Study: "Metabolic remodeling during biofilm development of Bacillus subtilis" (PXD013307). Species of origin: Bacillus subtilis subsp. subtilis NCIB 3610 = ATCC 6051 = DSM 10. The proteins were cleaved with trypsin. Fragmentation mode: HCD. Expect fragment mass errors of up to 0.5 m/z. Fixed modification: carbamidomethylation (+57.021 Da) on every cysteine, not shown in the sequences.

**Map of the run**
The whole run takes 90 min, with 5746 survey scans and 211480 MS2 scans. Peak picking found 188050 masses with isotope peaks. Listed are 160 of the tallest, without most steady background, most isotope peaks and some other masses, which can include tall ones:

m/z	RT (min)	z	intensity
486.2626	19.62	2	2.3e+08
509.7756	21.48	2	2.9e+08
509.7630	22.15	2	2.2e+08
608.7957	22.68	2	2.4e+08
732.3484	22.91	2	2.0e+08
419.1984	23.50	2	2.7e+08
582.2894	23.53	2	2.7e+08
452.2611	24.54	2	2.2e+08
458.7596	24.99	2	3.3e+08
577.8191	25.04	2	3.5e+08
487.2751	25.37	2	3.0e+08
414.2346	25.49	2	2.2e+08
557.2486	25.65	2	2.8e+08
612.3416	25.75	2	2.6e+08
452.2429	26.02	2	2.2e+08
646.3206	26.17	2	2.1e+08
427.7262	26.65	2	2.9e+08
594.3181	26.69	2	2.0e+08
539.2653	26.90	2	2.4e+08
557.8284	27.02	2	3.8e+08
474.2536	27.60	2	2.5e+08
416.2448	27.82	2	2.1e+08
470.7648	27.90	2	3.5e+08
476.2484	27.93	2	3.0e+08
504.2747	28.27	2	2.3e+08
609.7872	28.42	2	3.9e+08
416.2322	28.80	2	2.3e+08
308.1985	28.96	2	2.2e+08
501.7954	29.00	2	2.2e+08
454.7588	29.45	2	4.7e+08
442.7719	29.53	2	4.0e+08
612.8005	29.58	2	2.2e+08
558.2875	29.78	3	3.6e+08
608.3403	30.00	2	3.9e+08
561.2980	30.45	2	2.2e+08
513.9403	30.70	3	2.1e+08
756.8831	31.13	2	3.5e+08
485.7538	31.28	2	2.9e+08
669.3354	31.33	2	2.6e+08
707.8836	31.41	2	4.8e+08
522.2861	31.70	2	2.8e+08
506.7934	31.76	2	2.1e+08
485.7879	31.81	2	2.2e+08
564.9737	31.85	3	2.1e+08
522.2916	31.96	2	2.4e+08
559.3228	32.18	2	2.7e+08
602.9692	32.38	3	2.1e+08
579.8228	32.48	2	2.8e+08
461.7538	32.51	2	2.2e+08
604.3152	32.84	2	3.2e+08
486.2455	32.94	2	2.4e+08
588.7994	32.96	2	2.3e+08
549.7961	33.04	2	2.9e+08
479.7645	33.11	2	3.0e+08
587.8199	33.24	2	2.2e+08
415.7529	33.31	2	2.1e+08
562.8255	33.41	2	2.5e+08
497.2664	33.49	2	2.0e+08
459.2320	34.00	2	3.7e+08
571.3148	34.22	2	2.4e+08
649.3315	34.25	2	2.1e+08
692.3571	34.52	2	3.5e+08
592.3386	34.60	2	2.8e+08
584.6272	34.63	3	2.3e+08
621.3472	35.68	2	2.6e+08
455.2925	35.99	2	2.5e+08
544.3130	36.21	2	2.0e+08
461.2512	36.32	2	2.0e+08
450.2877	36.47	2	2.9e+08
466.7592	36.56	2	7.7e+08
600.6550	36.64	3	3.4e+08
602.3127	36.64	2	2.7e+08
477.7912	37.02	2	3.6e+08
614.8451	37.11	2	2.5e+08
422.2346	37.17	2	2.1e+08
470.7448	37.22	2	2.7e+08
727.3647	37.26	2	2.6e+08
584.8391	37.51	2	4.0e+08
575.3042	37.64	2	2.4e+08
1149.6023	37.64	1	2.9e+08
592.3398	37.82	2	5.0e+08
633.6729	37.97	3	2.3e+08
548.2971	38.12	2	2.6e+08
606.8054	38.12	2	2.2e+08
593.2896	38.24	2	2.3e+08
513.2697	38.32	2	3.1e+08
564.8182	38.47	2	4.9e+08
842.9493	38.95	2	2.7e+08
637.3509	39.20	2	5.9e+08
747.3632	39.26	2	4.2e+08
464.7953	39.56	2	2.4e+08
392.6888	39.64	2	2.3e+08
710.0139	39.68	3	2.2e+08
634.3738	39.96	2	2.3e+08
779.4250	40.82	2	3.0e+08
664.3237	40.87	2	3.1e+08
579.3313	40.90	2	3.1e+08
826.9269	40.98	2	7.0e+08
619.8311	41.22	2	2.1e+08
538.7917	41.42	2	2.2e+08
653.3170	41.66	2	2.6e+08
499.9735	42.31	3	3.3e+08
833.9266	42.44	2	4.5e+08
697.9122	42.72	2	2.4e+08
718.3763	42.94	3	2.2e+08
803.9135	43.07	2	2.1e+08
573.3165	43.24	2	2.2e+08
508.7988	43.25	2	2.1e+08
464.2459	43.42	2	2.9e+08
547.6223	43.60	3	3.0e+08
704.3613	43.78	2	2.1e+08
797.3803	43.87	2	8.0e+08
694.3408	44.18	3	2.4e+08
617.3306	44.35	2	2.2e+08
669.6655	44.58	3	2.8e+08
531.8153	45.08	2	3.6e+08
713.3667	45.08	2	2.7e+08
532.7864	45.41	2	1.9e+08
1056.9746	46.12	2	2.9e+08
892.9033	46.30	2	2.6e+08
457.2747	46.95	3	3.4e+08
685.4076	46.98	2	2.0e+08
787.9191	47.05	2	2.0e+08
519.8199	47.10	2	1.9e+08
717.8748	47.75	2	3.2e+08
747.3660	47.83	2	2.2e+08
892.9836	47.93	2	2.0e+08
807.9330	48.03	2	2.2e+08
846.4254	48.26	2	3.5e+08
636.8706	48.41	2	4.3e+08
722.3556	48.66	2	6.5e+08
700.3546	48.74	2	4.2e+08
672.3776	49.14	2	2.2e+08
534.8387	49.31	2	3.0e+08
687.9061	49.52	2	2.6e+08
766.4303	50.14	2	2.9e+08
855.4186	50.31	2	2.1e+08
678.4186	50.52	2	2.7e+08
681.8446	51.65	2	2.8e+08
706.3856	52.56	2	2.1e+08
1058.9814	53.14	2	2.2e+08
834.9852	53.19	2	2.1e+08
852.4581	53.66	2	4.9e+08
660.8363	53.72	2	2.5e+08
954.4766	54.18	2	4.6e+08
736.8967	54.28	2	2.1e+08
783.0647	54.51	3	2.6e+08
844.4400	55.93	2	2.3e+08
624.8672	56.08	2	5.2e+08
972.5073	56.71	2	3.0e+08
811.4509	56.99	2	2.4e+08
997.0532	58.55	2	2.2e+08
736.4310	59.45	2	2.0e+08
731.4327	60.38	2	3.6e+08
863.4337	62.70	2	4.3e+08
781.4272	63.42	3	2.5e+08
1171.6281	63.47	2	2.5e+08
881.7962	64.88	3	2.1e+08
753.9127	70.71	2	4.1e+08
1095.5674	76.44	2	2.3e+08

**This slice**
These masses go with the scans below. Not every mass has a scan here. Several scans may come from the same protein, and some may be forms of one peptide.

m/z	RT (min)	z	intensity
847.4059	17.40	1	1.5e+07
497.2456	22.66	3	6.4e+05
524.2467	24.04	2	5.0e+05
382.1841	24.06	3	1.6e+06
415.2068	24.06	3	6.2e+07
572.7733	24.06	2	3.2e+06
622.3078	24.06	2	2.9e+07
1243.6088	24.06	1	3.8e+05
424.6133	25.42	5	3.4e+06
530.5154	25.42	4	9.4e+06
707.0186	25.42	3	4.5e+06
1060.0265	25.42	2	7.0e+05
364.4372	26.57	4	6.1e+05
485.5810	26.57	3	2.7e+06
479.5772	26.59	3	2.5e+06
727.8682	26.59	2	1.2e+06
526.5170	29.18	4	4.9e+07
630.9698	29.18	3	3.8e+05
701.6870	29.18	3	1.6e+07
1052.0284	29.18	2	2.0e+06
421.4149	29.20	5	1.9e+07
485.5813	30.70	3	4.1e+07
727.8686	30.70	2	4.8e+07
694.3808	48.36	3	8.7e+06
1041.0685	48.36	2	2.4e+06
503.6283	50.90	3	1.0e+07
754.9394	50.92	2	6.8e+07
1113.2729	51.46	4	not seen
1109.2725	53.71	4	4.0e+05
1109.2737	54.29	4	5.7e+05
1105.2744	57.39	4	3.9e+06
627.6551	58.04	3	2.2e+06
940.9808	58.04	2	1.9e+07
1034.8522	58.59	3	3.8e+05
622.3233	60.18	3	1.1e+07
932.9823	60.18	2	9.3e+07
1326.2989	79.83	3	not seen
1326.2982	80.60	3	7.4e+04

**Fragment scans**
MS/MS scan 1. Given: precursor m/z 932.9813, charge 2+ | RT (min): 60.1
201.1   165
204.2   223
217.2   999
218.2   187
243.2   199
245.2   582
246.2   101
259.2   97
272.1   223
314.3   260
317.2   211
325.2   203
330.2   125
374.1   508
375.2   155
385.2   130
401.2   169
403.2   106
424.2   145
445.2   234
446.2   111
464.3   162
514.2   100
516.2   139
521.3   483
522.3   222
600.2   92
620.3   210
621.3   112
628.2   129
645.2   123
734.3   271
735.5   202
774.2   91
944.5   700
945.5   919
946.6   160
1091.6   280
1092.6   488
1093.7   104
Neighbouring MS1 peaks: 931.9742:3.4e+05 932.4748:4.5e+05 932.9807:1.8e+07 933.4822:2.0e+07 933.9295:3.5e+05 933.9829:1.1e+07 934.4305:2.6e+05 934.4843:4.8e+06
Top hit: MLEAAEEFPINVGFLGK
Confidence in the match: very high
Interpreted peaks: 204.2 = y2 | 317.2 = y3 | 464.3 = y4 | 521.3 = y5 | 620.3 = y6 | 734.3 = y7 | 424.2 = y8++ | 944.5 = y9 | 1091.6 = y10 | 245.2 = b2 | 374.1 = b3 | 445.2 = b4 | 516.2 = b5 | 645.2 = b6 | 774.2 = b7 | 628.2 = b6-NH3 | 217.2 = a2 | 375.2 = b3 isotope | 522.3 = y5 isotope | 621.3 = y6 isotope

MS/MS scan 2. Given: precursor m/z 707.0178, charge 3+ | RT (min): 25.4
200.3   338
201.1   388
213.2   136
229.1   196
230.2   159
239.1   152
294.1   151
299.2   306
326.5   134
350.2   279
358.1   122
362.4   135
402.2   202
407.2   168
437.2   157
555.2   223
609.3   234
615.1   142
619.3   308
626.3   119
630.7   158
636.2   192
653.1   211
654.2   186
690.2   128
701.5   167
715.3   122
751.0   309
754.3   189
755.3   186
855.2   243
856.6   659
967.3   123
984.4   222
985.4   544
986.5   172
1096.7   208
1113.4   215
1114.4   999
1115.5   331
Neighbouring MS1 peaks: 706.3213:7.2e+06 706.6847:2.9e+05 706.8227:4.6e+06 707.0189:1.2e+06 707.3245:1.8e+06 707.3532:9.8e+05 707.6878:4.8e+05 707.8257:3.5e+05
Top hit: VIHTYHIEGAGGGHAPDIM(+15.99)K
Confidence in the match: high
Interpreted peaks: 294.1 = y2 | 407.2 = y3 | 619.3 = y5 | 690.2 = y6 | 213.2 = b2 | 350.2 = b3 | 715.3 = b14++ | 751.0 = b15++ | 856.6 = b17++ | 609.3 = b12-H2O++ or b18+++

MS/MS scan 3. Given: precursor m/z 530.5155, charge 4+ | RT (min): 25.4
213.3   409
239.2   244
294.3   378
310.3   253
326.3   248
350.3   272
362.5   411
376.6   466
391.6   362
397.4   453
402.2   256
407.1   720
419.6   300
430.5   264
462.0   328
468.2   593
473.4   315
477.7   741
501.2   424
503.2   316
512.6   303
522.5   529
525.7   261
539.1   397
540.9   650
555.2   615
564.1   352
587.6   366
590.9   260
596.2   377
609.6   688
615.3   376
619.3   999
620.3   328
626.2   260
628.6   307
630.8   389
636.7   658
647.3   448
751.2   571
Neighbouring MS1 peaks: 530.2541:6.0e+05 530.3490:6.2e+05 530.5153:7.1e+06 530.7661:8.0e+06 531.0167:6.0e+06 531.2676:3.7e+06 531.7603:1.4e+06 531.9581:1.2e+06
Same neutral mass as scan 2, in a different charge state and at about the same time. The peaks in common include scan 2's b2, b3, b15++, y2, y3 and y5.
Top hit: VIHTYHIEGAGGGHAPDIM(+15.99)K
Confidence in the match: very high
Interpreted peaks: 294.3 = y2 | 407.1 = y3 | 522.5 = y4 | 619.3 = y5 | 310.3 = y5++ | 564.1 = y12++ | 628.6 = y13++ | 590.9 = y17+++ | 213.3 = b2 | 350.3 = b3 | 525.7 = b9++ | 647.3 = b13++ | 751.2 = b15++ | 620.3 = y5 isotope

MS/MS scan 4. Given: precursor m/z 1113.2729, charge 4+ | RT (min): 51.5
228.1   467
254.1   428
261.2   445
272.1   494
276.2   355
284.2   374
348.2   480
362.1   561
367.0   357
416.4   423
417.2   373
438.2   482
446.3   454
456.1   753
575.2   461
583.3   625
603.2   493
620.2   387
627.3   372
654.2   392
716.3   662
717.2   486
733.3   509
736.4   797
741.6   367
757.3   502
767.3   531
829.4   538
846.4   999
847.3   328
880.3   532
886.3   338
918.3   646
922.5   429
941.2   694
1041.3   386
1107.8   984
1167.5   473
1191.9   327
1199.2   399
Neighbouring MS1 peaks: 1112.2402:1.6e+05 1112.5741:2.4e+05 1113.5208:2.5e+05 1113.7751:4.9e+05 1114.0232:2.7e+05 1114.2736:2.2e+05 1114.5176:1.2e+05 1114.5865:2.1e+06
Top hit: LASYANILPSSTTPTIPYTVNTM(+15.99)DEHLDMM(+15.99)MVCHHLDAK
Confidence in the match: very low
Lower-ranked matches: LASYANILPSSTTPTIPYTVNTMDEHLDM(+15.99)M(+15.99)MVCHHLDAK (very low); LASYANILPSSTTPTIPYTVNTM(+15.99)DEHLDM(+15.99)MMVCHHLDAK (very low); LASYANILPSSTTPTIPYTVNTMDEHLDMM(+15.99)M(+15.99)VCHHLDAK (very low)
Same sequence; the site is what is uncertain.
Interpreted peaks, assuming the first: 446.3 = y4 | 583.3 = y5 | 880.3 = y7 | 272.1 = b3 | 620.2 = b6 | 733.3 = b7 | 846.4 = b8 | 847.3 = b8 isotope

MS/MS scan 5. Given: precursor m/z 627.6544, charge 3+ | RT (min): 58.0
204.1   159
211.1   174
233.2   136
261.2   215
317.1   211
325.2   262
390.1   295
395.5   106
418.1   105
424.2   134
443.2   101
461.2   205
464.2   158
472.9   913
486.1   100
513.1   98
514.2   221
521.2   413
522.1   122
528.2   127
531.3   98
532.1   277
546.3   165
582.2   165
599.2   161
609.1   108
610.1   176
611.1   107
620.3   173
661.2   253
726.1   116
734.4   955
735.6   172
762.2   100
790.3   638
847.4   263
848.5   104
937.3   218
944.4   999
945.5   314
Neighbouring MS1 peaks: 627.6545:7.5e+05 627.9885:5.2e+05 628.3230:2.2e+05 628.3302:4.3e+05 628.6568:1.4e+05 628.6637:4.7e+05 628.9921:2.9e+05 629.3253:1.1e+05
Against scan 1, this peptide measures about 15.99 Da heavier. Recurring here: scan 1's y2, y3, y4, y5, y6, y7, y8++ and y9. Shifted by that mass: scan 1's b3 to 390.1, b4 to 461.2, b5 to 532.1, b6 to 661.2, b7 to 790.3.
Top hit: M(+15.99)LEAAEEFPINVGFLGK
Confidence in the match: very high
Interpreted peaks: 204.1 = y2 | 317.1 = y3 | 464.2 = y4 | 521.2 = y5 | 620.3 = y6 | 734.4 = y7 | 847.4 = y8 | 424.2 = y8++ | 944.4 = y9 | 472.9 = y9++ | 546.3 = y10++ | 390.1 = b3 | 461.2 = b4 | 532.1 = b5 | 661.2 = b6 | 790.3 = b7 | 937.3 = b8 | 443.2 = b4-H2O | 514.2 = b5-H2O | 261.2 = b2 or y5++ | 522.1 = y5 isotope | 735.6 = y7 isotope | 848.5 = y8 isotope | 945.5 = y9 isotope

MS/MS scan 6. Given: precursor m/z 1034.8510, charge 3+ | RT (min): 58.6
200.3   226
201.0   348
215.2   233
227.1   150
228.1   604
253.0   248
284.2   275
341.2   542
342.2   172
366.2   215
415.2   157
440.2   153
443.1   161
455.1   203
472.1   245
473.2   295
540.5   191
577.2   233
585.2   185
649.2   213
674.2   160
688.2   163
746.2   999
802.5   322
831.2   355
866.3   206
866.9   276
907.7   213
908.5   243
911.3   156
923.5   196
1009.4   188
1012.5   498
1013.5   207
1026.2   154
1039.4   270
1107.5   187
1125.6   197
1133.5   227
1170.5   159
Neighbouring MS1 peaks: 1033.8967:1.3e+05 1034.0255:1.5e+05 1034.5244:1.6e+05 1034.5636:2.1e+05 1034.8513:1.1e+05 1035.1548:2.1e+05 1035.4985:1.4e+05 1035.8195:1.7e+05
Top hit: IRAATIAAEDILHDIGAISMTSSDSQAMGR isolated at M+1
Confidence in the match: high
Interpreted peaks: 649.2 = y6 | 1039.4 = y10 | 1170.5 = y11 | 341.2 = b3 | 1012.5 = b10 | 1125.6 = b11 | 746.2 = b14++ | 802.5 = b15++ | 831.2 = b16++ | 866.9 = b17++ | 215.2 = y2-NH3 | 1107.5 = b11-H2O | 923.5 = b18++ or y18-H2O++ | 1013.5 = b10 isotope

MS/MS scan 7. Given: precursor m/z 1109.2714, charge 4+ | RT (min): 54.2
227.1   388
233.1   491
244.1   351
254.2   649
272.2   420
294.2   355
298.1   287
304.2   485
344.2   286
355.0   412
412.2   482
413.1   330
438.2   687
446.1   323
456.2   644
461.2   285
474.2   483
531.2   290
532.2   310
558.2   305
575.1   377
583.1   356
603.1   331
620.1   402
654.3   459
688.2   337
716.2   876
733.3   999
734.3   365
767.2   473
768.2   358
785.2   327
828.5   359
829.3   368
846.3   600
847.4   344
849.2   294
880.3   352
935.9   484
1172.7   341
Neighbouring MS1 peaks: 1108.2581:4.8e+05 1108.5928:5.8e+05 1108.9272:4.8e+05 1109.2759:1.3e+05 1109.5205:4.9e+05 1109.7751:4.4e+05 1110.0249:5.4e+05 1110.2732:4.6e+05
Top hit: LASYANILPSSTTPTIPYTVNTMDEHLDMM(+15.99)MVCHHLDAK
Confidence in the match: very low
Lower-ranked matches: LASYANILPSSTTPTIPYTVNTMDEHLDM(+15.99)MMVCHHLDAK (very low); LASYANILPSSTTPTIPYTVNTM(+15.99)DEHLDMMMVCHHLDAK (very low); LASYANILPSSTTPTIPYTVNTMDEHLDMMM(+15.99)VCHHLDAK (very low)
Same sequence; the site is what is uncertain.
Interpreted peaks, assuming the first: 446.1 = y4 | 583.1 = y5 | 880.3 = y7 | 1172.7 = y19++ | 272.2 = b3 | 620.1 = b6 | 733.3 = b7 | 846.3 = b8 | 829.3 = b8-NH3 | 244.1 = a3 | 734.3 = b7 isotope | 847.4 = b8 isotope

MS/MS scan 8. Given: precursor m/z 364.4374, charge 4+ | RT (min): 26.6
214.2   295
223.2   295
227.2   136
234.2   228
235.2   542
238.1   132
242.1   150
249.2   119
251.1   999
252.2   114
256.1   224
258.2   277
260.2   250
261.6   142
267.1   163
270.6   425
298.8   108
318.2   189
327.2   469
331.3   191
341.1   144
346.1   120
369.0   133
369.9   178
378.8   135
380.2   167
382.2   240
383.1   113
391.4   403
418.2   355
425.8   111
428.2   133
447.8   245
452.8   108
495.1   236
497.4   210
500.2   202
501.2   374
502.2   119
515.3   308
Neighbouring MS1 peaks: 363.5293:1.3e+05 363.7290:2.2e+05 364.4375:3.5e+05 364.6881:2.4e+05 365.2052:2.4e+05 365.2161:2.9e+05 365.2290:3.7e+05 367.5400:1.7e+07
Top hit: LHEDWGTTPSAIK
Confidence in the match: very high
Interpreted peaks: 260.2 = y2 | 331.3 = y3 | 418.2 = y4 | 515.3 = y5 | 251.1 = b2 | 380.2 = b3 | 495.1 = b4 | 369.9 = b6++ | 242.1 = y2-H2O | 223.2 = a2

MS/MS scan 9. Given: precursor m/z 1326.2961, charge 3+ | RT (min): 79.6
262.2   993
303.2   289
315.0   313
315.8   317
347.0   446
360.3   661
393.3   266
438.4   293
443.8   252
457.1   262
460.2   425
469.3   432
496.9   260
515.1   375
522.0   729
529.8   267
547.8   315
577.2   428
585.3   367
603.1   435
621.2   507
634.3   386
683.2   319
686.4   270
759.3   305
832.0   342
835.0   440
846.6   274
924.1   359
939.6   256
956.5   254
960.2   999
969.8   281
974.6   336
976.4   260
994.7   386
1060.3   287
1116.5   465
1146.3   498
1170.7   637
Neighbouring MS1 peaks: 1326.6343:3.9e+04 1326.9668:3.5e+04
Top hit: TCMEVVDEADIQVAIHTDTINEAGFLENTLDAIGDR isolated at M+1
Confidence in the match: high
Interpreted peaks: 347.0 = y3 | 460.2 = y4 | 759.3 = y7 | 974.6 = y9 | 262.2 = b2 | 393.3 = b3 | 522.0 = b4 | 621.2 = b5 | 956.5 = y9-H2O

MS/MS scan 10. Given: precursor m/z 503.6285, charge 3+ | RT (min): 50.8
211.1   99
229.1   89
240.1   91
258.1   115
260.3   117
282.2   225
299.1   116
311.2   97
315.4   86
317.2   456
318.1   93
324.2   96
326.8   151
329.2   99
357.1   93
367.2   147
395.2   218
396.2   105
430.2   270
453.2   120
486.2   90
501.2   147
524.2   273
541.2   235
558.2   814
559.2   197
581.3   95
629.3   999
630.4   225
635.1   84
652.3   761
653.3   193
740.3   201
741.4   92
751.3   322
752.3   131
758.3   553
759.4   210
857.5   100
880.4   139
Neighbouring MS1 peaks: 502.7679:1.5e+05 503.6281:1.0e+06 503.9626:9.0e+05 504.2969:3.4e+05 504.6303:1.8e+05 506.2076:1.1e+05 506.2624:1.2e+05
Top hit: APLIEQVEAGAIGLK
Confidence in the match: very high
Interpreted peaks: 317.2 = y3 | 430.2 = y4 | 501.2 = y5 | 558.2 = y6 | 629.3 = y7 | 315.4 = y7++ | 758.3 = y8 | 857.5 = y9 | 282.2 = b3 | 395.2 = b4 | 524.2 = b5 | 652.3 = b6 | 751.3 = b7 | 880.4 = b8 | 299.1 = y3-H2O | 541.2 = y6-NH3 | 740.3 = y8-H2O | 367.2 = a4 or b7-H2O++ | 559.2 = y6 isotope | 630.4 = y7 isotope | 653.3 = b6 isotope | 741.4 = y8-H2O isotope | 752.3 = b7 isotope | 759.4 = y8 isotope

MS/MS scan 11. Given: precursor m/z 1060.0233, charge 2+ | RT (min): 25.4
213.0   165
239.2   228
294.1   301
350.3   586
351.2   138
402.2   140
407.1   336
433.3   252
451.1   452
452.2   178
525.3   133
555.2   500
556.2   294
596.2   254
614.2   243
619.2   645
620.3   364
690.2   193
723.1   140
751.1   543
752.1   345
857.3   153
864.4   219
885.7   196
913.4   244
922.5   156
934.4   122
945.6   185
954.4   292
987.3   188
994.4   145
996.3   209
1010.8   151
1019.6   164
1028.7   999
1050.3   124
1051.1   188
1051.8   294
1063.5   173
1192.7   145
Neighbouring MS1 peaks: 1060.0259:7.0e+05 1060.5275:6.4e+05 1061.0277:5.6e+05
Same neutral mass as scan 2, in a different charge state and at about the same time. Shared peaks include that scan's b2, b3, y2, y3, y5 and y6.
Top hit: VIHTYHIEGAGGGHAPDIM(+15.99)K
Confidence in the match: very high
Interpreted peaks: 294.1 = y2 | 407.1 = y3 | 619.2 = y5 | 690.2 = y6 | 954.4 = y18++ | 213.0 = b2 | 350.3 = b3 | 451.1 = b4 | 614.2 = b5 | 864.4 = b7 | 1050.3 = b9 | 913.4 = b18++ | 433.3 = b4-H2O | 596.2 = b5-H2O | 751.1 = b6 or b15++ | 1051.1 = precursor-H2O++ | 351.2 = b3 isotope | 452.2 = b4 isotope

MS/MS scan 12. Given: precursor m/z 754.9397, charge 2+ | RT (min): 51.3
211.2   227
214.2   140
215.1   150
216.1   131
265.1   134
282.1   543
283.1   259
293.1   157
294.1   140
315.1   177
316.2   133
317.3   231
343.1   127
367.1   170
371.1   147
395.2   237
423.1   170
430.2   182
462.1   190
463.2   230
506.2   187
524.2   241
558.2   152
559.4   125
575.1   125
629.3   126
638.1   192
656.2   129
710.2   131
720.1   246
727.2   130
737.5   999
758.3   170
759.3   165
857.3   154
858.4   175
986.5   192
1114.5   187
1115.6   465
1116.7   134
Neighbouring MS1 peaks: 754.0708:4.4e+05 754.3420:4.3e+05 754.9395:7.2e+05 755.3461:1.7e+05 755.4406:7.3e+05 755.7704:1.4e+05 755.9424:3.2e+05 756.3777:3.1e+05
Same neutral mass as scan 10, in a different charge state and at about the same time. Recurring here: scan 10's b5, y3, y4, y6, y7, y7++, y8 and y9.
Top hit: APLIEQVEAGAIGLK
Confidence in the match: very high
Interpreted peaks: 317.3 = y3 | 430.2 = y4 | 558.2 = y6 | 629.3 = y7 | 315.1 = y7++ | 758.3 = y8 | 857.3 = y9 | 1114.5 = y11 | 282.1 = b3 | 395.2 = b4 | 524.2 = b5 | 506.2 = b5-H2O | 367.1 = a4

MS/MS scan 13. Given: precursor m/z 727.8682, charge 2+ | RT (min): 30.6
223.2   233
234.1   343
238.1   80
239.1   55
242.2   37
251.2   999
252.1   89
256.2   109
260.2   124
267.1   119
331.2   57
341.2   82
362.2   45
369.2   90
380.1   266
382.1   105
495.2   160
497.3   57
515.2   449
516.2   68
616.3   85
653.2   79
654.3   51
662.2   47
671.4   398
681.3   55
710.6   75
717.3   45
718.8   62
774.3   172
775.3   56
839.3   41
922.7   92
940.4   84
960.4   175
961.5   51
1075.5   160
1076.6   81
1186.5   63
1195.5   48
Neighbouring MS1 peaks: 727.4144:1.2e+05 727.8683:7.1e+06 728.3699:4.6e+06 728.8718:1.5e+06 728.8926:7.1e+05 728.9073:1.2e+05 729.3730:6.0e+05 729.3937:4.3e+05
Same neutral mass as scan 8, at another charge, but 4 min later. The peaks in common include scan 8's b2, b3, b4, y2, y3 and y5.
Top hit: LHEDWGTTPSAIK
Confidence in the match: very high
Interpreted peaks: 260.2 = y2 | 331.2 = y3 | 515.2 = y5 | 616.3 = y6 | 717.3 = y7 | 774.3 = y8 | 960.4 = y9 | 1075.5 = y10 | 671.4 = y12++ | 251.2 = b2 | 380.1 = b3 | 495.2 = b4 | 681.3 = b5 | 839.3 = b7 | 940.4 = b8 | 1195.5 = b11 | 242.2 = y2-H2O | 497.3 = y5-H2O | 1186.5 = y11-H2O | 362.2 = b3-H2O | 223.2 = a2 | 653.2 = a5 | 718.8 = precursor-H2O++ | 516.2 = y5 isotope | 775.3 = y8 isotope | 961.5 = y9 isotope | 1076.6 = y10 isotope

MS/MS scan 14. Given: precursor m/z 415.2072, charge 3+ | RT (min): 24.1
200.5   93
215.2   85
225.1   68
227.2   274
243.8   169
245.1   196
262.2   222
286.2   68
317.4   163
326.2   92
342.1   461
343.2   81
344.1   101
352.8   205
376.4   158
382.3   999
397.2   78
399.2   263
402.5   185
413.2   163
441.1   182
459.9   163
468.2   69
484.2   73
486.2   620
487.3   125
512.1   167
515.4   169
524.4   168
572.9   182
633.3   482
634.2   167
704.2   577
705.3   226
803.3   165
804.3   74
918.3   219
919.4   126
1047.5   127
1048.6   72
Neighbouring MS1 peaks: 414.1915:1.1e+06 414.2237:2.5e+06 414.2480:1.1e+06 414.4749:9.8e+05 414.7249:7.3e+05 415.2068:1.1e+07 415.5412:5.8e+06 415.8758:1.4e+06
Top hit: VPEDVAFSHSR
Confidence in the match: very high
Interpreted peaks: 262.2 = y2 | 399.2 = y3 | 486.2 = y4 | 243.8 = y4++ | 633.3 = y5 | 317.4 = y5++ | 704.2 = y6 | 352.8 = y6++ | 803.3 = y7 | 402.5 = y7++ | 918.3 = y8 | 459.9 = y8++ | 1047.5 = y9 | 524.4 = y9++ | 572.9 = y10++ | 382.3 = y10+++ | 326.2 = b3 | 441.1 = b4 | 245.1 = y2-NH3 | 468.2 = y4-H2O | 515.4 = y9-H2O++ | 413.2 = a4 | 487.3 = y4 isotope | 634.2 = y5 isotope | 705.3 = y6 isotope | 804.3 = y7 isotope | 919.4 = y8 isotope | 1048.6 = y9 isotope

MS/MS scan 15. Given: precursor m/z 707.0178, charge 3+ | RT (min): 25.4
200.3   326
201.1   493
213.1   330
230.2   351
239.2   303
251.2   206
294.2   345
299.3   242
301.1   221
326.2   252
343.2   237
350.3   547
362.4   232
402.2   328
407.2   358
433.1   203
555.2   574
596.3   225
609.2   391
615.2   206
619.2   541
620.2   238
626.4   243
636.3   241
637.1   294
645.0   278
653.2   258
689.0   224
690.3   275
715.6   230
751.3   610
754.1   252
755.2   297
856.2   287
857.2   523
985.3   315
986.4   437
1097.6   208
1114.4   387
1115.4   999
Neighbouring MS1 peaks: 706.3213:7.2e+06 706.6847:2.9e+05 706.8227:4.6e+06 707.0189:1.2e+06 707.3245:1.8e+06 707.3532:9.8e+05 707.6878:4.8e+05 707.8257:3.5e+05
The same precursor as scan 2 and at about the same time. The peaks in common include scan 2's b2, b3, b14++, y2, y3, y5 and y6.
Top hit: VIHTYHIEGAGGGHAPDIM(+15.99)K
Confidence in the match: high
Interpreted peaks: 294.2 = y2 | 407.2 = y3 | 619.2 = y5 | 690.3 = y6 | 636.3 = y18+++ | 213.1 = b2 | 350.3 = b3 | 715.6 = b14++ | 857.2 = b17++ | 596.3 = b5-H2O | 433.1 = b7++ or b4-H2O | 751.3 = b6 or b15++ | 620.2 = y5 isotope

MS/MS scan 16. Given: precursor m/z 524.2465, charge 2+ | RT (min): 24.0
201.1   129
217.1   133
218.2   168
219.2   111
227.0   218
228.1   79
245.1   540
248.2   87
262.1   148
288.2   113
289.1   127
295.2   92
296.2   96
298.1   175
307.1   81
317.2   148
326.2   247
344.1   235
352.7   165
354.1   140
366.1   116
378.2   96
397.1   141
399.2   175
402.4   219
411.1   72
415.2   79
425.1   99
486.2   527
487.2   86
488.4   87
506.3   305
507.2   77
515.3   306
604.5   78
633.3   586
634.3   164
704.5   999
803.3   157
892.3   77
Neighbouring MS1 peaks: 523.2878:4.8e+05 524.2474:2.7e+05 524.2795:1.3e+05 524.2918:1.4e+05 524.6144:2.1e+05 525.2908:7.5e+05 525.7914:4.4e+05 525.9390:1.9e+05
Compared with scan 14, the neutral mass is about 196.12 Da lighter. The two peak together, so the shorter may have broken off the longer in the ion source. Recurring here: that scan's y3, y4, y5, y5++, y6, y6++, y7 and y7++. Shifted by that mass: that scan's b4 to 245.1 (b2 here).
Top hit: EDVAFSHSR
Confidence in the match: very high
Interpreted peaks: 262.1 = y2 | 399.2 = y3 | 486.2 = y4 | 633.3 = y5 | 317.2 = y5++ | 704.5 = y6 | 352.7 = y6++ | 803.3 = y7 | 402.4 = y7++ | 245.1 = b2 | 344.1 = b3 | 415.2 = b4 | 227.0 = b2-H2O | 326.2 = b3-H2O | 397.1 = b4-H2O | 217.1 = a2 | 515.3 = precursor-H2O++ | 487.2 = y4 isotope | 634.3 = y5 isotope

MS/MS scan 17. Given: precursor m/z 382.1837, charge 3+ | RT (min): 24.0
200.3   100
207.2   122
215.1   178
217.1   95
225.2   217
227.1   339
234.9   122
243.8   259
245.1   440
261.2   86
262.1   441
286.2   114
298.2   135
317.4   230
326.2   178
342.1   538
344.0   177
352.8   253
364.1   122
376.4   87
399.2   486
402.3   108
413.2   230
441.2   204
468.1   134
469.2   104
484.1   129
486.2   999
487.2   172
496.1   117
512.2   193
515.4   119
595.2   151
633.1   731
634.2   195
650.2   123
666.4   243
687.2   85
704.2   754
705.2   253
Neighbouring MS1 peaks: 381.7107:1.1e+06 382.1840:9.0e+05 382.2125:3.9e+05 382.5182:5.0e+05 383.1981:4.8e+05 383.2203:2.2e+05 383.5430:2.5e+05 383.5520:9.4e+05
Compared with scan 16, the neutral mass is about 97.05 Da heavier. The two peak together, so the shorter may have broken off the longer in the ion source. Recurring here: scan 16's y2, y3, y4, y5, y5++, y6, y6++ and y7++. Shifted by that mass: that scan's b2 to 342.1 (b3 here), b3 to 441.2 (b4 here), b4 to 512.2 (b5 here).
Top hit: PEDVAFSHSR
Confidence in the match: very high
Interpreted peaks: 262.1 = y2 | 399.2 = y3 | 486.2 = y4 | 243.8 = y4++ | 633.1 = y5 | 317.4 = y5++ | 704.2 = y6 | 352.8 = y6++ | 402.3 = y7++ | 227.1 = b2 | 342.1 = b3 | 441.2 = b4 | 512.2 = b5 | 245.1 = y2-NH3 | 413.2 = a4 | 376.4 = precursor-H2O+++ | 487.2 = y4 isotope | 634.2 = y5 isotope | 705.2 = y6 isotope

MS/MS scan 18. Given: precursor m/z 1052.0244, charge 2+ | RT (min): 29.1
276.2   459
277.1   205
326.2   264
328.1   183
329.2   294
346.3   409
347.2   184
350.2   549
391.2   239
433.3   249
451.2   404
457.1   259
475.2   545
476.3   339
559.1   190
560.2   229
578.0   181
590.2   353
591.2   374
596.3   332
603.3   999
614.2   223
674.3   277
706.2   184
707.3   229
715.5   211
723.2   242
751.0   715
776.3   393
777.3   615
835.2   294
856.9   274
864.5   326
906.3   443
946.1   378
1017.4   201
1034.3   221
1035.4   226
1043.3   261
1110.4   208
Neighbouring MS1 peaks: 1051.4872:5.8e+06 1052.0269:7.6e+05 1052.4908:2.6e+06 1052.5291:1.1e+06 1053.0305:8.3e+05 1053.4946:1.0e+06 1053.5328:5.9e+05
Compared with scan 2, this peptide measures about 16.00 Da lighter. Shared peaks include scan 2's b3, b14++, b15++ and b17++. Moved by the same mass: scan 2's y3 to 391.2, y5 to 603.3, y6 to 674.3.
Top hit: VIHTYHIEGAGGGHAPDIMK
Confidence in the match: very high
Interpreted peaks: 391.2 = y3 | 603.3 = y5 | 674.3 = y6 | 1110.4 = y12 | 946.1 = y18++ | 350.2 = b3 | 451.2 = b4 | 614.2 = b5 | 864.5 = b7 | 715.5 = b14++ | 751.0 = b15++ | 856.9 = b17++ | 1035.4 = y11-H2O | 433.3 = b4-H2O | 596.3 = b5-H2O | 1043.3 = precursor-H2O++

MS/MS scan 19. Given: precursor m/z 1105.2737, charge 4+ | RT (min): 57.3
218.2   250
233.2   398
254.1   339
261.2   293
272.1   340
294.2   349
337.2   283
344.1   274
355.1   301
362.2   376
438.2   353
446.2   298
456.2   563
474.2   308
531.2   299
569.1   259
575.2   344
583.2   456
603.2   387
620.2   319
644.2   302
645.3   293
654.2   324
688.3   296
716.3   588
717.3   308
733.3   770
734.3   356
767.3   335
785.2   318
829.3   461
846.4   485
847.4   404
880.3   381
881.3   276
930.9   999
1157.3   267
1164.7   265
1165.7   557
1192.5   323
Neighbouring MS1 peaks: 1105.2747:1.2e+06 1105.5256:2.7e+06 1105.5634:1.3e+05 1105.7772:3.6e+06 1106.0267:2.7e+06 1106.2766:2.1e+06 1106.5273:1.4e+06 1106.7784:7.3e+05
Top hit: LASYANILPSSTTPTIPYTVNTMDEHLDMMMVCHHLDAK
Confidence in the match: low
Interpreted peaks: 446.2 = y4 | 583.2 = y5 | 880.3 = y7 | 1164.7 = y19++ | 272.1 = b3 | 620.2 = b6 | 733.3 = b7 | 846.4 = b8 | 254.1 = b3-H2O | 603.2 = b6-NH3 | 716.3 = b7-NH3 | 218.2 = y2 or b4++ | 717.3 = b7-NH3 isotope | 734.3 = b7 isotope | 881.3 = y7 isotope

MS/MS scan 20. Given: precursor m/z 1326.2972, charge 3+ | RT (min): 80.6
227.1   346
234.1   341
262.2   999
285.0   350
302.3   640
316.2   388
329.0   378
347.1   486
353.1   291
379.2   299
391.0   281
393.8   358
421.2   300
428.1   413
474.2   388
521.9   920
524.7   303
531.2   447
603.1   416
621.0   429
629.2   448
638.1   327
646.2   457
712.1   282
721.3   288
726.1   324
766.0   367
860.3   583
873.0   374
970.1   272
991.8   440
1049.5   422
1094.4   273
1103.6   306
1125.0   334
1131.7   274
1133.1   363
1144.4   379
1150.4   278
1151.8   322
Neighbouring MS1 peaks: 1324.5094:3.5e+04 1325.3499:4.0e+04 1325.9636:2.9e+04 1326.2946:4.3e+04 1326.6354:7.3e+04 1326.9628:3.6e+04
Top hit: TCMEVVDEADIQVAIHTDTINEAGFLENTLDAIGDR isolated at M+1
Confidence in the match: high
Interpreted peaks: 347.1 = y3 | 531.2 = y5 | 646.2 = y6 | 860.3 = y8 | 1103.6 = y10 | 521.9 = b4 | 621.0 = b5 | 1150.4 = b10 | 603.1 = b5-H2O | 234.1 = a2

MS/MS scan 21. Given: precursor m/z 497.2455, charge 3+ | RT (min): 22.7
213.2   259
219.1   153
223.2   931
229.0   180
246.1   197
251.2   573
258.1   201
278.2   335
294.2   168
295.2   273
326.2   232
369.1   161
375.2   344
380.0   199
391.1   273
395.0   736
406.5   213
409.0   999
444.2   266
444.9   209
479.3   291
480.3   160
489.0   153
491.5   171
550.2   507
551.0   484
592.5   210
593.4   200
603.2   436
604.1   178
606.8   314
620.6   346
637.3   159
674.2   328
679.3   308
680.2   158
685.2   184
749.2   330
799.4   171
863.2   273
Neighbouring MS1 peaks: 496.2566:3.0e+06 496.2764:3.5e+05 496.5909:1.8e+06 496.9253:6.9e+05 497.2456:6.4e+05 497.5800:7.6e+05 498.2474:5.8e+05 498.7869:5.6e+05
Relative to scan 18, the neutral mass is about 613.32 Da lighter. Recurring here: that scan's y3, y5 and y6. Shifted by that mass, divided by the ion's charge: that scan's b7 to 251.2 (b2 here), b14++ to 409.0 (b9++ here), b15++ to 444.2 (b10++ here), b17++ to 550.2 (b12++ here).
Top hit: HIEGAGGGHAPDIMK
Confidence in the match: very high
Interpreted peaks: 278.2 = y2 | 391.1 = y3 | 603.2 = y5 | 674.2 = y6 | 406.5 = y7++ | 620.6 = y13++ | 251.2 = b2 | 380.0 = b3 | 219.1 = b4++ | 679.3 = b8 | 409.0 = b9++ | 444.2 = b10++ | 550.2 = b12++ | 606.8 = b13++ | 223.2 = a2 | 604.1 = y5 isotope | 680.2 = b8 isotope

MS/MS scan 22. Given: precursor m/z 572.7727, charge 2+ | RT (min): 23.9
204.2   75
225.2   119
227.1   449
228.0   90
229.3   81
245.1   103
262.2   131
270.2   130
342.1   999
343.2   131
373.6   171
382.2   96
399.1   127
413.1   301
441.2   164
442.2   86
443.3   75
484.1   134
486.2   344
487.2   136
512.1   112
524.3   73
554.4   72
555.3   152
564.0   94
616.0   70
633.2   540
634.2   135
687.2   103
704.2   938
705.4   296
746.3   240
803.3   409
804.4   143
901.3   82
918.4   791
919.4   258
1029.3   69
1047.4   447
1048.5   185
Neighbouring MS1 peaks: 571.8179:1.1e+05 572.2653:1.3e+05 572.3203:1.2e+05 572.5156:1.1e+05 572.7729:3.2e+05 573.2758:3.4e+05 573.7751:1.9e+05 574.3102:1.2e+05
The same neutral mass as scan 17, in a different charge state and at about the same time. Recurring here: scan 17's b3, b4, b5, y2, y3, y4, y5 and y6.
Top hit: PEDVAFSHSR
Confidence in the match: very high
Interpreted peaks: 262.2 = y2 | 399.1 = y3 | 486.2 = y4 | 633.2 = y5 | 704.2 = y6 | 803.3 = y7 | 918.4 = y8 | 1047.4 = y9 | 524.3 = y9++ | 227.1 = b2 | 342.1 = b3 | 441.2 = b4 | 512.1 = b5 | 746.3 = b7 | 245.1 = y2-NH3 | 382.2 = y3-NH3 | 901.3 = y8-NH3 | 1029.3 = y9-H2O | 413.1 = a4 | 564.0 = precursor-H2O++ | 487.2 = y4 isotope | 634.2 = y5 isotope | 705.4 = y6 isotope | 804.4 = y7 isotope | 919.4 = y8 isotope | 1048.5 = y9 isotope

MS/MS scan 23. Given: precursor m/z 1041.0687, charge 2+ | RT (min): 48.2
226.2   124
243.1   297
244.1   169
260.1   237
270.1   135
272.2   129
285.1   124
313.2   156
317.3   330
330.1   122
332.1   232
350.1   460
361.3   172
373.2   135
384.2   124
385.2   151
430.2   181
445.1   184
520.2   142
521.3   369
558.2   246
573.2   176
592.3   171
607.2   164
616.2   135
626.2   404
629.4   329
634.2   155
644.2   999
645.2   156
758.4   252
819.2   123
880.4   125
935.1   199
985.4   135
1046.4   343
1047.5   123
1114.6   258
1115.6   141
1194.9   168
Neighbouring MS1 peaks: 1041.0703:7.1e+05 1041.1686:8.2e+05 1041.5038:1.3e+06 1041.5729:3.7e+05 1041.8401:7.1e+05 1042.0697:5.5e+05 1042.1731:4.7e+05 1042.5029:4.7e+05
Against scan 12, this peptide measures about 572.26 Da heavier. The peaks in common include that scan's y3, y4, y6, y7, y8 and y11.
Top hit: GNASDKAPLIEQVEAGAIGLK
Confidence in the match: very high
Interpreted peaks: 260.1 = y2 | 317.3 = y3 | 430.2 = y4 | 558.2 = y6 | 629.4 = y7 | 758.4 = y8 | 985.4 = y10 | 1114.6 = y11 | 819.2 = y16++ | 330.1 = b4 | 445.1 = b5 | 573.2 = b6 | 644.2 = b7 | 626.2 = b7-H2O | 616.2 = a7 | 243.1 = y2-NH3 or b3 | 645.2 = b7 isotope | 1115.6 = y11 isotope

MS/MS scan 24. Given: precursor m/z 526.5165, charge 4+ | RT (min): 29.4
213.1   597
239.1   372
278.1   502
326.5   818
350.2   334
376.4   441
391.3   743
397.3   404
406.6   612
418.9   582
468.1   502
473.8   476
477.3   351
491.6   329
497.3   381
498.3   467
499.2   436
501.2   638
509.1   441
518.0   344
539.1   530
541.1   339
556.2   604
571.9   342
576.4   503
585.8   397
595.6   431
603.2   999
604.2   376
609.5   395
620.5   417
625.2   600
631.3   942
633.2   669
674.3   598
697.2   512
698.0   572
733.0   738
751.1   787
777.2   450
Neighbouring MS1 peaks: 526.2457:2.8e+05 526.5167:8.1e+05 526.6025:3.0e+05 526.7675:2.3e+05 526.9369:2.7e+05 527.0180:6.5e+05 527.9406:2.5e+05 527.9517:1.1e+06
Same neutral mass as scan 18, in a different charge state and at about the same time. The peaks in common include that scan's b3, y5 and y6.
Top hit: VIHTYHIEGAGGGHAPDIMK
Confidence in the match: very high
Interpreted peaks: 278.1 = y2 | 603.2 = y5 | 674.3 = y6 | 491.6 = y10++ | 620.5 = y13++ | 213.1 = b2 | 350.2 = b3 | 497.3 = b8++ or y15+++ | 604.2 = y5 isotope

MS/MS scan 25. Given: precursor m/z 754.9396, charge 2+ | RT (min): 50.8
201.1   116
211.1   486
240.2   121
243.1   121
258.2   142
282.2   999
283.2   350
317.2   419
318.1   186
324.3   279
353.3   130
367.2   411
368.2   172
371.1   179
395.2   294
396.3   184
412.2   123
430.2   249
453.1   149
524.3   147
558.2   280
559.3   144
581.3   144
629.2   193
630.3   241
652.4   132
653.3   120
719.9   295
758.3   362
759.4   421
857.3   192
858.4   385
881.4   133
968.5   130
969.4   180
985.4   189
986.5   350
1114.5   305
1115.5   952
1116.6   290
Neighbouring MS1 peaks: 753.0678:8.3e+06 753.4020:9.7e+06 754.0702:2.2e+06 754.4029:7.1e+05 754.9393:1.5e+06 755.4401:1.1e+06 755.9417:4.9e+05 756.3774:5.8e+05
Same precursor as scan 12. The peaks in common include that scan's b5, y3, y4, y6, y7, y8, y9 and y11.
Top hit: APLIEQVEAGAIGLK
Confidence in the match: very high
Interpreted peaks: 317.2 = y3 | 430.2 = y4 | 558.2 = y6 | 629.2 = y7 | 758.3 = y8 | 857.3 = y9 | 985.4 = y10 | 1114.5 = y11 | 282.2 = b3 | 395.2 = b4 | 524.3 = b5 | 652.4 = b6 | 243.1 = y2-NH3 | 412.2 = y4-H2O | 968.5 = y10-NH3 | 367.2 = a4

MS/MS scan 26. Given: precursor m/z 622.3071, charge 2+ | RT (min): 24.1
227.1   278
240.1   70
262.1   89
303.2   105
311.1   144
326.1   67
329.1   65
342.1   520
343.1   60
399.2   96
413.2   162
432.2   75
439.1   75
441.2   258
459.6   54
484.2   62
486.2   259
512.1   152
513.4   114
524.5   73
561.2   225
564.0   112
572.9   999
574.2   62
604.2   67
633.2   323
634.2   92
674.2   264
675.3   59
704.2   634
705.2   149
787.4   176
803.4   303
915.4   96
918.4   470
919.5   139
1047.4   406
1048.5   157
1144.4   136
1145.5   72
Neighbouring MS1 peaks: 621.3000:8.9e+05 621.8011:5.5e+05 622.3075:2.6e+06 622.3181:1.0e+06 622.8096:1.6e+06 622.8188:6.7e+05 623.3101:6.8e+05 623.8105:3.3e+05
The same neutral mass as scan 14, in a different charge state and at about the same time. Shared peaks include scan 14's y5, y6, y7, y8, y8++, y9, y9++ and y10++.
Top hit: VPEDVAFSHSR
Confidence in the match: very high
Interpreted peaks: 262.1 = y2 | 399.2 = y3 | 486.2 = y4 | 633.2 = y5 | 704.2 = y6 | 803.4 = y7 | 918.4 = y8 | 459.6 = y8++ | 1047.4 = y9 | 524.5 = y9++ | 1144.4 = y10 | 572.9 = y10++ | 326.1 = b3 | 441.2 = b4 | 413.2 = a4 | 634.2 = y5 isotope | 705.2 = y6 isotope | 919.5 = y8 isotope | 1048.5 = y9 isotope | 1145.5 = y10 isotope

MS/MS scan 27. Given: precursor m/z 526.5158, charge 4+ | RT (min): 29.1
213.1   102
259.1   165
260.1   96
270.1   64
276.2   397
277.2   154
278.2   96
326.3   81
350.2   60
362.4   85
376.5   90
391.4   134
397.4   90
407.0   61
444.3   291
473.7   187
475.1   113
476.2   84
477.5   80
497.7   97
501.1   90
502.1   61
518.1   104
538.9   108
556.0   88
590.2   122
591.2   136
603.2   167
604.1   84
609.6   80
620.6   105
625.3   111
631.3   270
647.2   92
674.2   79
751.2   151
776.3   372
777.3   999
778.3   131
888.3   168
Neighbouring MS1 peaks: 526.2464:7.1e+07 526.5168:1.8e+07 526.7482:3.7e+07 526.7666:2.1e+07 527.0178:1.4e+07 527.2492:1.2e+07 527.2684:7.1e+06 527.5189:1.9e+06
The same neutral mass as scan 18, at another charge and at about the same time. Recurring here: scan 18's b3, y3, y5 and y6.
Top hit: VIHTYHIEGAGGGHAPDIMK
Confidence in the match: very high
Interpreted peaks: 391.4 = y3 | 603.2 = y5 | 674.2 = y6 | 556.0 = y12++ | 620.6 = y13++ | 213.1 = b2 | 350.2 = b3 | 590.2 = b11++ | 477.5 = b14+++ | 501.1 = b15+++ | 609.6 = b18+++ or b12-H2O++ | 647.2 = b13++ or b19-H2O+++ | 751.2 = b6 or b15++ | 604.1 = y5 isotope

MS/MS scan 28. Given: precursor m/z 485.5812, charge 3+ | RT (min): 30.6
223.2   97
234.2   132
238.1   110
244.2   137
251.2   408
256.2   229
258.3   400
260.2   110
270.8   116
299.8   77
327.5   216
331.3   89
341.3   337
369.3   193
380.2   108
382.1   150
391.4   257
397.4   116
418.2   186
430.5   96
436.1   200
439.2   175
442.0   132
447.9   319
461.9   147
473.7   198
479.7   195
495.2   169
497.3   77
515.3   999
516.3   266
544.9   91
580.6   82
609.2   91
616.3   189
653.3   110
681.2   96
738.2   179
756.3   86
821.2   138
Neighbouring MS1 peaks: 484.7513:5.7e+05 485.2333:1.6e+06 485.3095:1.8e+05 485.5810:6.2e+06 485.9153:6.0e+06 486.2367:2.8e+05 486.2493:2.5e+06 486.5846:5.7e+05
Same neutral mass as scan 13, at another charge and at about the same time. Recurring here: scan 13's b2, b3, b4, b5, y2, y3, y5 and y6.
Top hit: LHEDWGTTPSAIK
Confidence in the match: very high
Interpreted peaks: 260.2 = y2 | 331.3 = y3 | 418.2 = y4 | 515.3 = y5 | 258.3 = y5++ | 616.3 = y6 | 447.9 = y12+++ | 251.2 = b2 | 380.2 = b3 | 495.2 = b4 | 681.2 = b5 | 341.3 = b5++ | 738.2 = b6 | 497.3 = y5-H2O | 299.8 = y6-H2O++ | 461.9 = b8-H2O++ | 223.2 = a2 | 653.3 = a5 | 479.7 = precursor-H2O+++ | 516.3 = y5 isotope

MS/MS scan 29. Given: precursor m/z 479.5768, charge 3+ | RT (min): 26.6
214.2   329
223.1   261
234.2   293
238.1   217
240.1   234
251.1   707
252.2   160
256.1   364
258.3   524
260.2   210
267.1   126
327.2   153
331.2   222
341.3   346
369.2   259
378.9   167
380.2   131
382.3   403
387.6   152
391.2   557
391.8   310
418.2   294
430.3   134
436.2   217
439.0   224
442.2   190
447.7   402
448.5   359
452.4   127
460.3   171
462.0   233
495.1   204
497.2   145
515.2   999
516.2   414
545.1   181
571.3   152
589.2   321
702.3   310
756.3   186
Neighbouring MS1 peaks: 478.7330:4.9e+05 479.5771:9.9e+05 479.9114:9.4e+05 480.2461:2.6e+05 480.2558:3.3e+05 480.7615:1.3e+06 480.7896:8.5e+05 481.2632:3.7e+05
Top hit: LHEDWGT(-18.01)TPSAIK
Confidence in the match: low
Lower-ranked matches: LHEDWGTT(-18.01)PSAIK (low)
Same sequence; the site is what is uncertain.
Interpreted peaks, assuming the first: 260.2 = y2 | 331.2 = y3 | 418.2 = y4 | 515.2 = y5 | 258.3 = y5++ | 756.3 = y8 | 378.9 = y8++ | 251.1 = b2 | 380.2 = b3 | 495.1 = b4 | 341.3 = b5++ | 589.2 = b11++ | 223.1 = a2 | 516.2 = y5 isotope

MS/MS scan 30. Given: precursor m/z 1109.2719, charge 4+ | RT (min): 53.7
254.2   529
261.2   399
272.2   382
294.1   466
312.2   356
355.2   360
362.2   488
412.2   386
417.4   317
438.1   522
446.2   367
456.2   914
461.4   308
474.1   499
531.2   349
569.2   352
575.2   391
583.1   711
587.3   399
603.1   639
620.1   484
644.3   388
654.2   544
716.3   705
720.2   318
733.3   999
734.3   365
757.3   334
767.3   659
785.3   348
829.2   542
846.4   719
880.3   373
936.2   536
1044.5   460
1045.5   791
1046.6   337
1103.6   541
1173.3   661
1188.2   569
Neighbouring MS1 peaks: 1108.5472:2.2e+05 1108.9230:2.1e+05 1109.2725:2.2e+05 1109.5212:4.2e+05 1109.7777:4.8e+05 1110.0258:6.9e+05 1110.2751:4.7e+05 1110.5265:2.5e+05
Top hit: LASYANILPSSTTPTIPYTVNTMDEHLDMM(+15.99)MVCHHLDAK
Confidence in the match: very low
Lower-ranked matches: LASYANILPSSTTPTIPYTVNTMDEHLDM(+15.99)MMVCHHLDAK (very low); LASYANILPSSTTPTIPYTVNTM(+15.99)DEHLDMMMVCHHLDAK (very low); LASYANILPSSTTPTIPYTVNTMDEHLDMMM(+15.99)VCHHLDAK (very low)
Same sequence; the site is what is uncertain.
Interpreted peaks, assuming the first: 446.2 = y4 | 583.1 = y5 | 720.2 = y6 | 880.3 = y7 | 272.2 = b3 | 620.1 = b6 | 733.3 = b7 | 846.4 = b8 | 734.3 = b7 isotope

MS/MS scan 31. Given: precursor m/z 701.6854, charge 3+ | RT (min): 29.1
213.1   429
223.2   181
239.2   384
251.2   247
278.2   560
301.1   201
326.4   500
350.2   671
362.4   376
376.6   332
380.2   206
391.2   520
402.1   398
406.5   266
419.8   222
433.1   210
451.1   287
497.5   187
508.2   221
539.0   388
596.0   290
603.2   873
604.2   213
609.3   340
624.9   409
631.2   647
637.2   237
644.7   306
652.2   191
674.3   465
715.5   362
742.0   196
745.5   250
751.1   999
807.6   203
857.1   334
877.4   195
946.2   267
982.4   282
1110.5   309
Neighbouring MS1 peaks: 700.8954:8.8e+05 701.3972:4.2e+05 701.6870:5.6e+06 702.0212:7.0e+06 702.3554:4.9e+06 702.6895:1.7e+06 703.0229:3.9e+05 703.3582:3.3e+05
The same neutral mass as scan 18, in a different charge state and at about the same time. The peaks in common include that scan's b14++, b15++, b17++, y3, y5, y6, y12 and y18++.
Top hit: VIHTYHIEGAGGGHAPDIMK
Confidence in the match: very high
Interpreted peaks: 278.2 = y2 | 391.2 = y3 | 603.2 = y5 | 674.3 = y6 | 982.4 = y10 | 1110.5 = y12 | 745.5 = y15++ | 877.4 = y17++ | 946.2 = y18++ | 631.2 = y18+++ | 213.1 = b2 | 350.2 = b3 | 451.1 = b4 | 715.5 = b14++ | 751.1 = b15++ | 857.1 = b17++ | 742.0 = b15-H2O++ | 433.1 = b7++ or b4-H2O | 497.5 = b8++ or y15+++ | 609.3 = b18+++ or b12-H2O++ | 604.2 = y5 isotope

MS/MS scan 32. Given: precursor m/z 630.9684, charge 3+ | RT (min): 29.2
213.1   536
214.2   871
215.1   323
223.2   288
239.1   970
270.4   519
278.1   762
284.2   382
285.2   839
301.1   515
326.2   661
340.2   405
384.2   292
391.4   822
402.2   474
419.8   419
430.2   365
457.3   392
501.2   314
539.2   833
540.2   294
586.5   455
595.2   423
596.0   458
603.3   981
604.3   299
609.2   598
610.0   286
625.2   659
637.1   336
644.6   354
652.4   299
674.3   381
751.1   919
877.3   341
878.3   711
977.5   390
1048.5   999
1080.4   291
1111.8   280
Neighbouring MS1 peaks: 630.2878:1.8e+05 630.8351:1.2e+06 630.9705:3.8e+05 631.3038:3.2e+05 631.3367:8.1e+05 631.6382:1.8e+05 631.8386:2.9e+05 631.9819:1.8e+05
Compared with scan 27, this peptide measures about 212.15 Da lighter. The two peak together, so the shorter may have broken off the longer in the ion source. Recurring here: scan 27's y5 and y6. Shifted by that mass, divided by the ion's charge: that scan's b15+++ to 430.2 (b13+++ here).
Top hit: HTYHIEGAGGGHAPDIMK
Confidence in the match: very high
Interpreted peaks: 278.1 = y2 | 603.3 = y5 | 674.3 = y6 | 877.3 = y17++ | 239.1 = b2 | 402.2 = b3 | 539.2 = b4 | 652.4 = b5 | 419.8 = b7++ | 1080.4 = b11 | 609.2 = b12++ | 644.6 = b13++ | 430.2 = b13+++ | 751.1 = b15++ | 501.2 = b15+++ | 384.2 = b3-H2O | 625.2 = precursor-H2O+++ | 540.2 = b4 isotope | 604.3 = y5 isotope

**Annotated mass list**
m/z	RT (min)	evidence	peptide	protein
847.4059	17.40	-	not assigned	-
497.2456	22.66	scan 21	HIEGAGGGHAPDIMK	ureC
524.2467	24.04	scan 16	EDVAFSHSR	ureC
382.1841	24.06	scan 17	PEDVAFSHSR	ureC
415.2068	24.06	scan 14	VPEDVAFSHSR	ureC
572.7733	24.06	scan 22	PEDVAFSHSR	ureC
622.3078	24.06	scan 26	VPEDVAFSHSR	ureC
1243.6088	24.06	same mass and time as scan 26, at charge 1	VPEDVAFSHSR	ureC
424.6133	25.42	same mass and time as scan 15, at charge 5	VIHTYHIEGAGGGHAPDIM(+15.99)K	ureC
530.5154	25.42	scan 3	VIHTYHIEGAGGGHAPDIM(+15.99)K	ureC
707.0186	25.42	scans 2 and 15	VIHTYHIEGAGGGHAPDIM(+15.99)K	ureC
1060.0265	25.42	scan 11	VIHTYHIEGAGGGHAPDIM(+15.99)K	ureC
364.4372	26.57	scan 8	LHEDWGTTPSAIK	ureC
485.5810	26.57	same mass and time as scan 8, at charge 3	LHEDWGTTPSAIK	ureC
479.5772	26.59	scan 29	LHEDWGT(-18.01)TPSAIK (site uncertain)	ureC
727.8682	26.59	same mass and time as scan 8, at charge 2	LHEDWGTTPSAIK	ureC
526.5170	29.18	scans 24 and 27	VIHTYHIEGAGGGHAPDIMK	ureC
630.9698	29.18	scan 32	HTYHIEGAGGGHAPDIMK	ureC
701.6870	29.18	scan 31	VIHTYHIEGAGGGHAPDIMK	ureC
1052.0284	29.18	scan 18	VIHTYHIEGAGGGHAPDIMK	ureC
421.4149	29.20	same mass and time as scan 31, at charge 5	VIHTYHIEGAGGGHAPDIMK	ureC
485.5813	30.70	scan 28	LHEDWGTTPSAIK	ureC
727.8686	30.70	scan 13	LHEDWGTTPSAIK	ureC
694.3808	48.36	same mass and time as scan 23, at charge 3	GNASDKAPLIEQVEAGAIGLK	ureC
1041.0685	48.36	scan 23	GNASDKAPLIEQVEAGAIGLK	ureC
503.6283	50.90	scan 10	APLIEQVEAGAIGLK	ureC
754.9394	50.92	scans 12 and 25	APLIEQVEAGAIGLK	ureC
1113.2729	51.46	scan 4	LASYANILPSSTTPTIPYTVNTM(+15.99)DEHLDMM(+15.99)MVCHHLDAK (only a guess)	ureC, if the peptide is right
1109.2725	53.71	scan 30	LASYANILPSSTTPTIPYTVNTMDEHLDMM(+15.99)MVCHHLDAK (only a guess)	ureC, if the peptide is right
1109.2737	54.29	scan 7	LASYANILPSSTTPTIPYTVNTMDEHLDMM(+15.99)MVCHHLDAK (only a guess)	ureC, if the peptide is right
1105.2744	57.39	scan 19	LASYANILPSSTTPTIPYTVNTMDEHLDMMMVCHHLDAK (uncertain)	ureC, if the peptide is right
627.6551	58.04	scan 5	M(+15.99)LEAAEEFPINVGFLGK	ureC
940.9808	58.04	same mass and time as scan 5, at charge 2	M(+15.99)LEAAEEFPINVGFLGK	ureC
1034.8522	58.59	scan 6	IRAATIAAEDILHDIGAISMTSSDSQAMGR isolated at M+1	ureC
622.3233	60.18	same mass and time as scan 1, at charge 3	MLEAAEEFPINVGFLGK	ureC
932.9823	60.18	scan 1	MLEAAEEFPINVGFLGK	ureC
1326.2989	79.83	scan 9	TCMEVVDEADIQVAIHTDTINEAGFLENTLDAIGDR isolated at M+1	ureC
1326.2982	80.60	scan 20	TCMEVVDEADIQVAIHTDTINEAGFLENTLDAIGDR isolated at M+1	ureC

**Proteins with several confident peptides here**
- Scans 1, 2, 3, 5, 6, 8, 9, 10, 11, 12, 13, 14, 15, 16, 17, 18, 20, 21, 22, 23, 24, 25, 26, 27, 28, 29, 31 and 32: 12 peptides of Urease subunit alpha (ureC, P77837). These scans cover residues 183-289 and 329-369 of its 569 residues. Scans 4, 7, 19 and 30 may belong here too.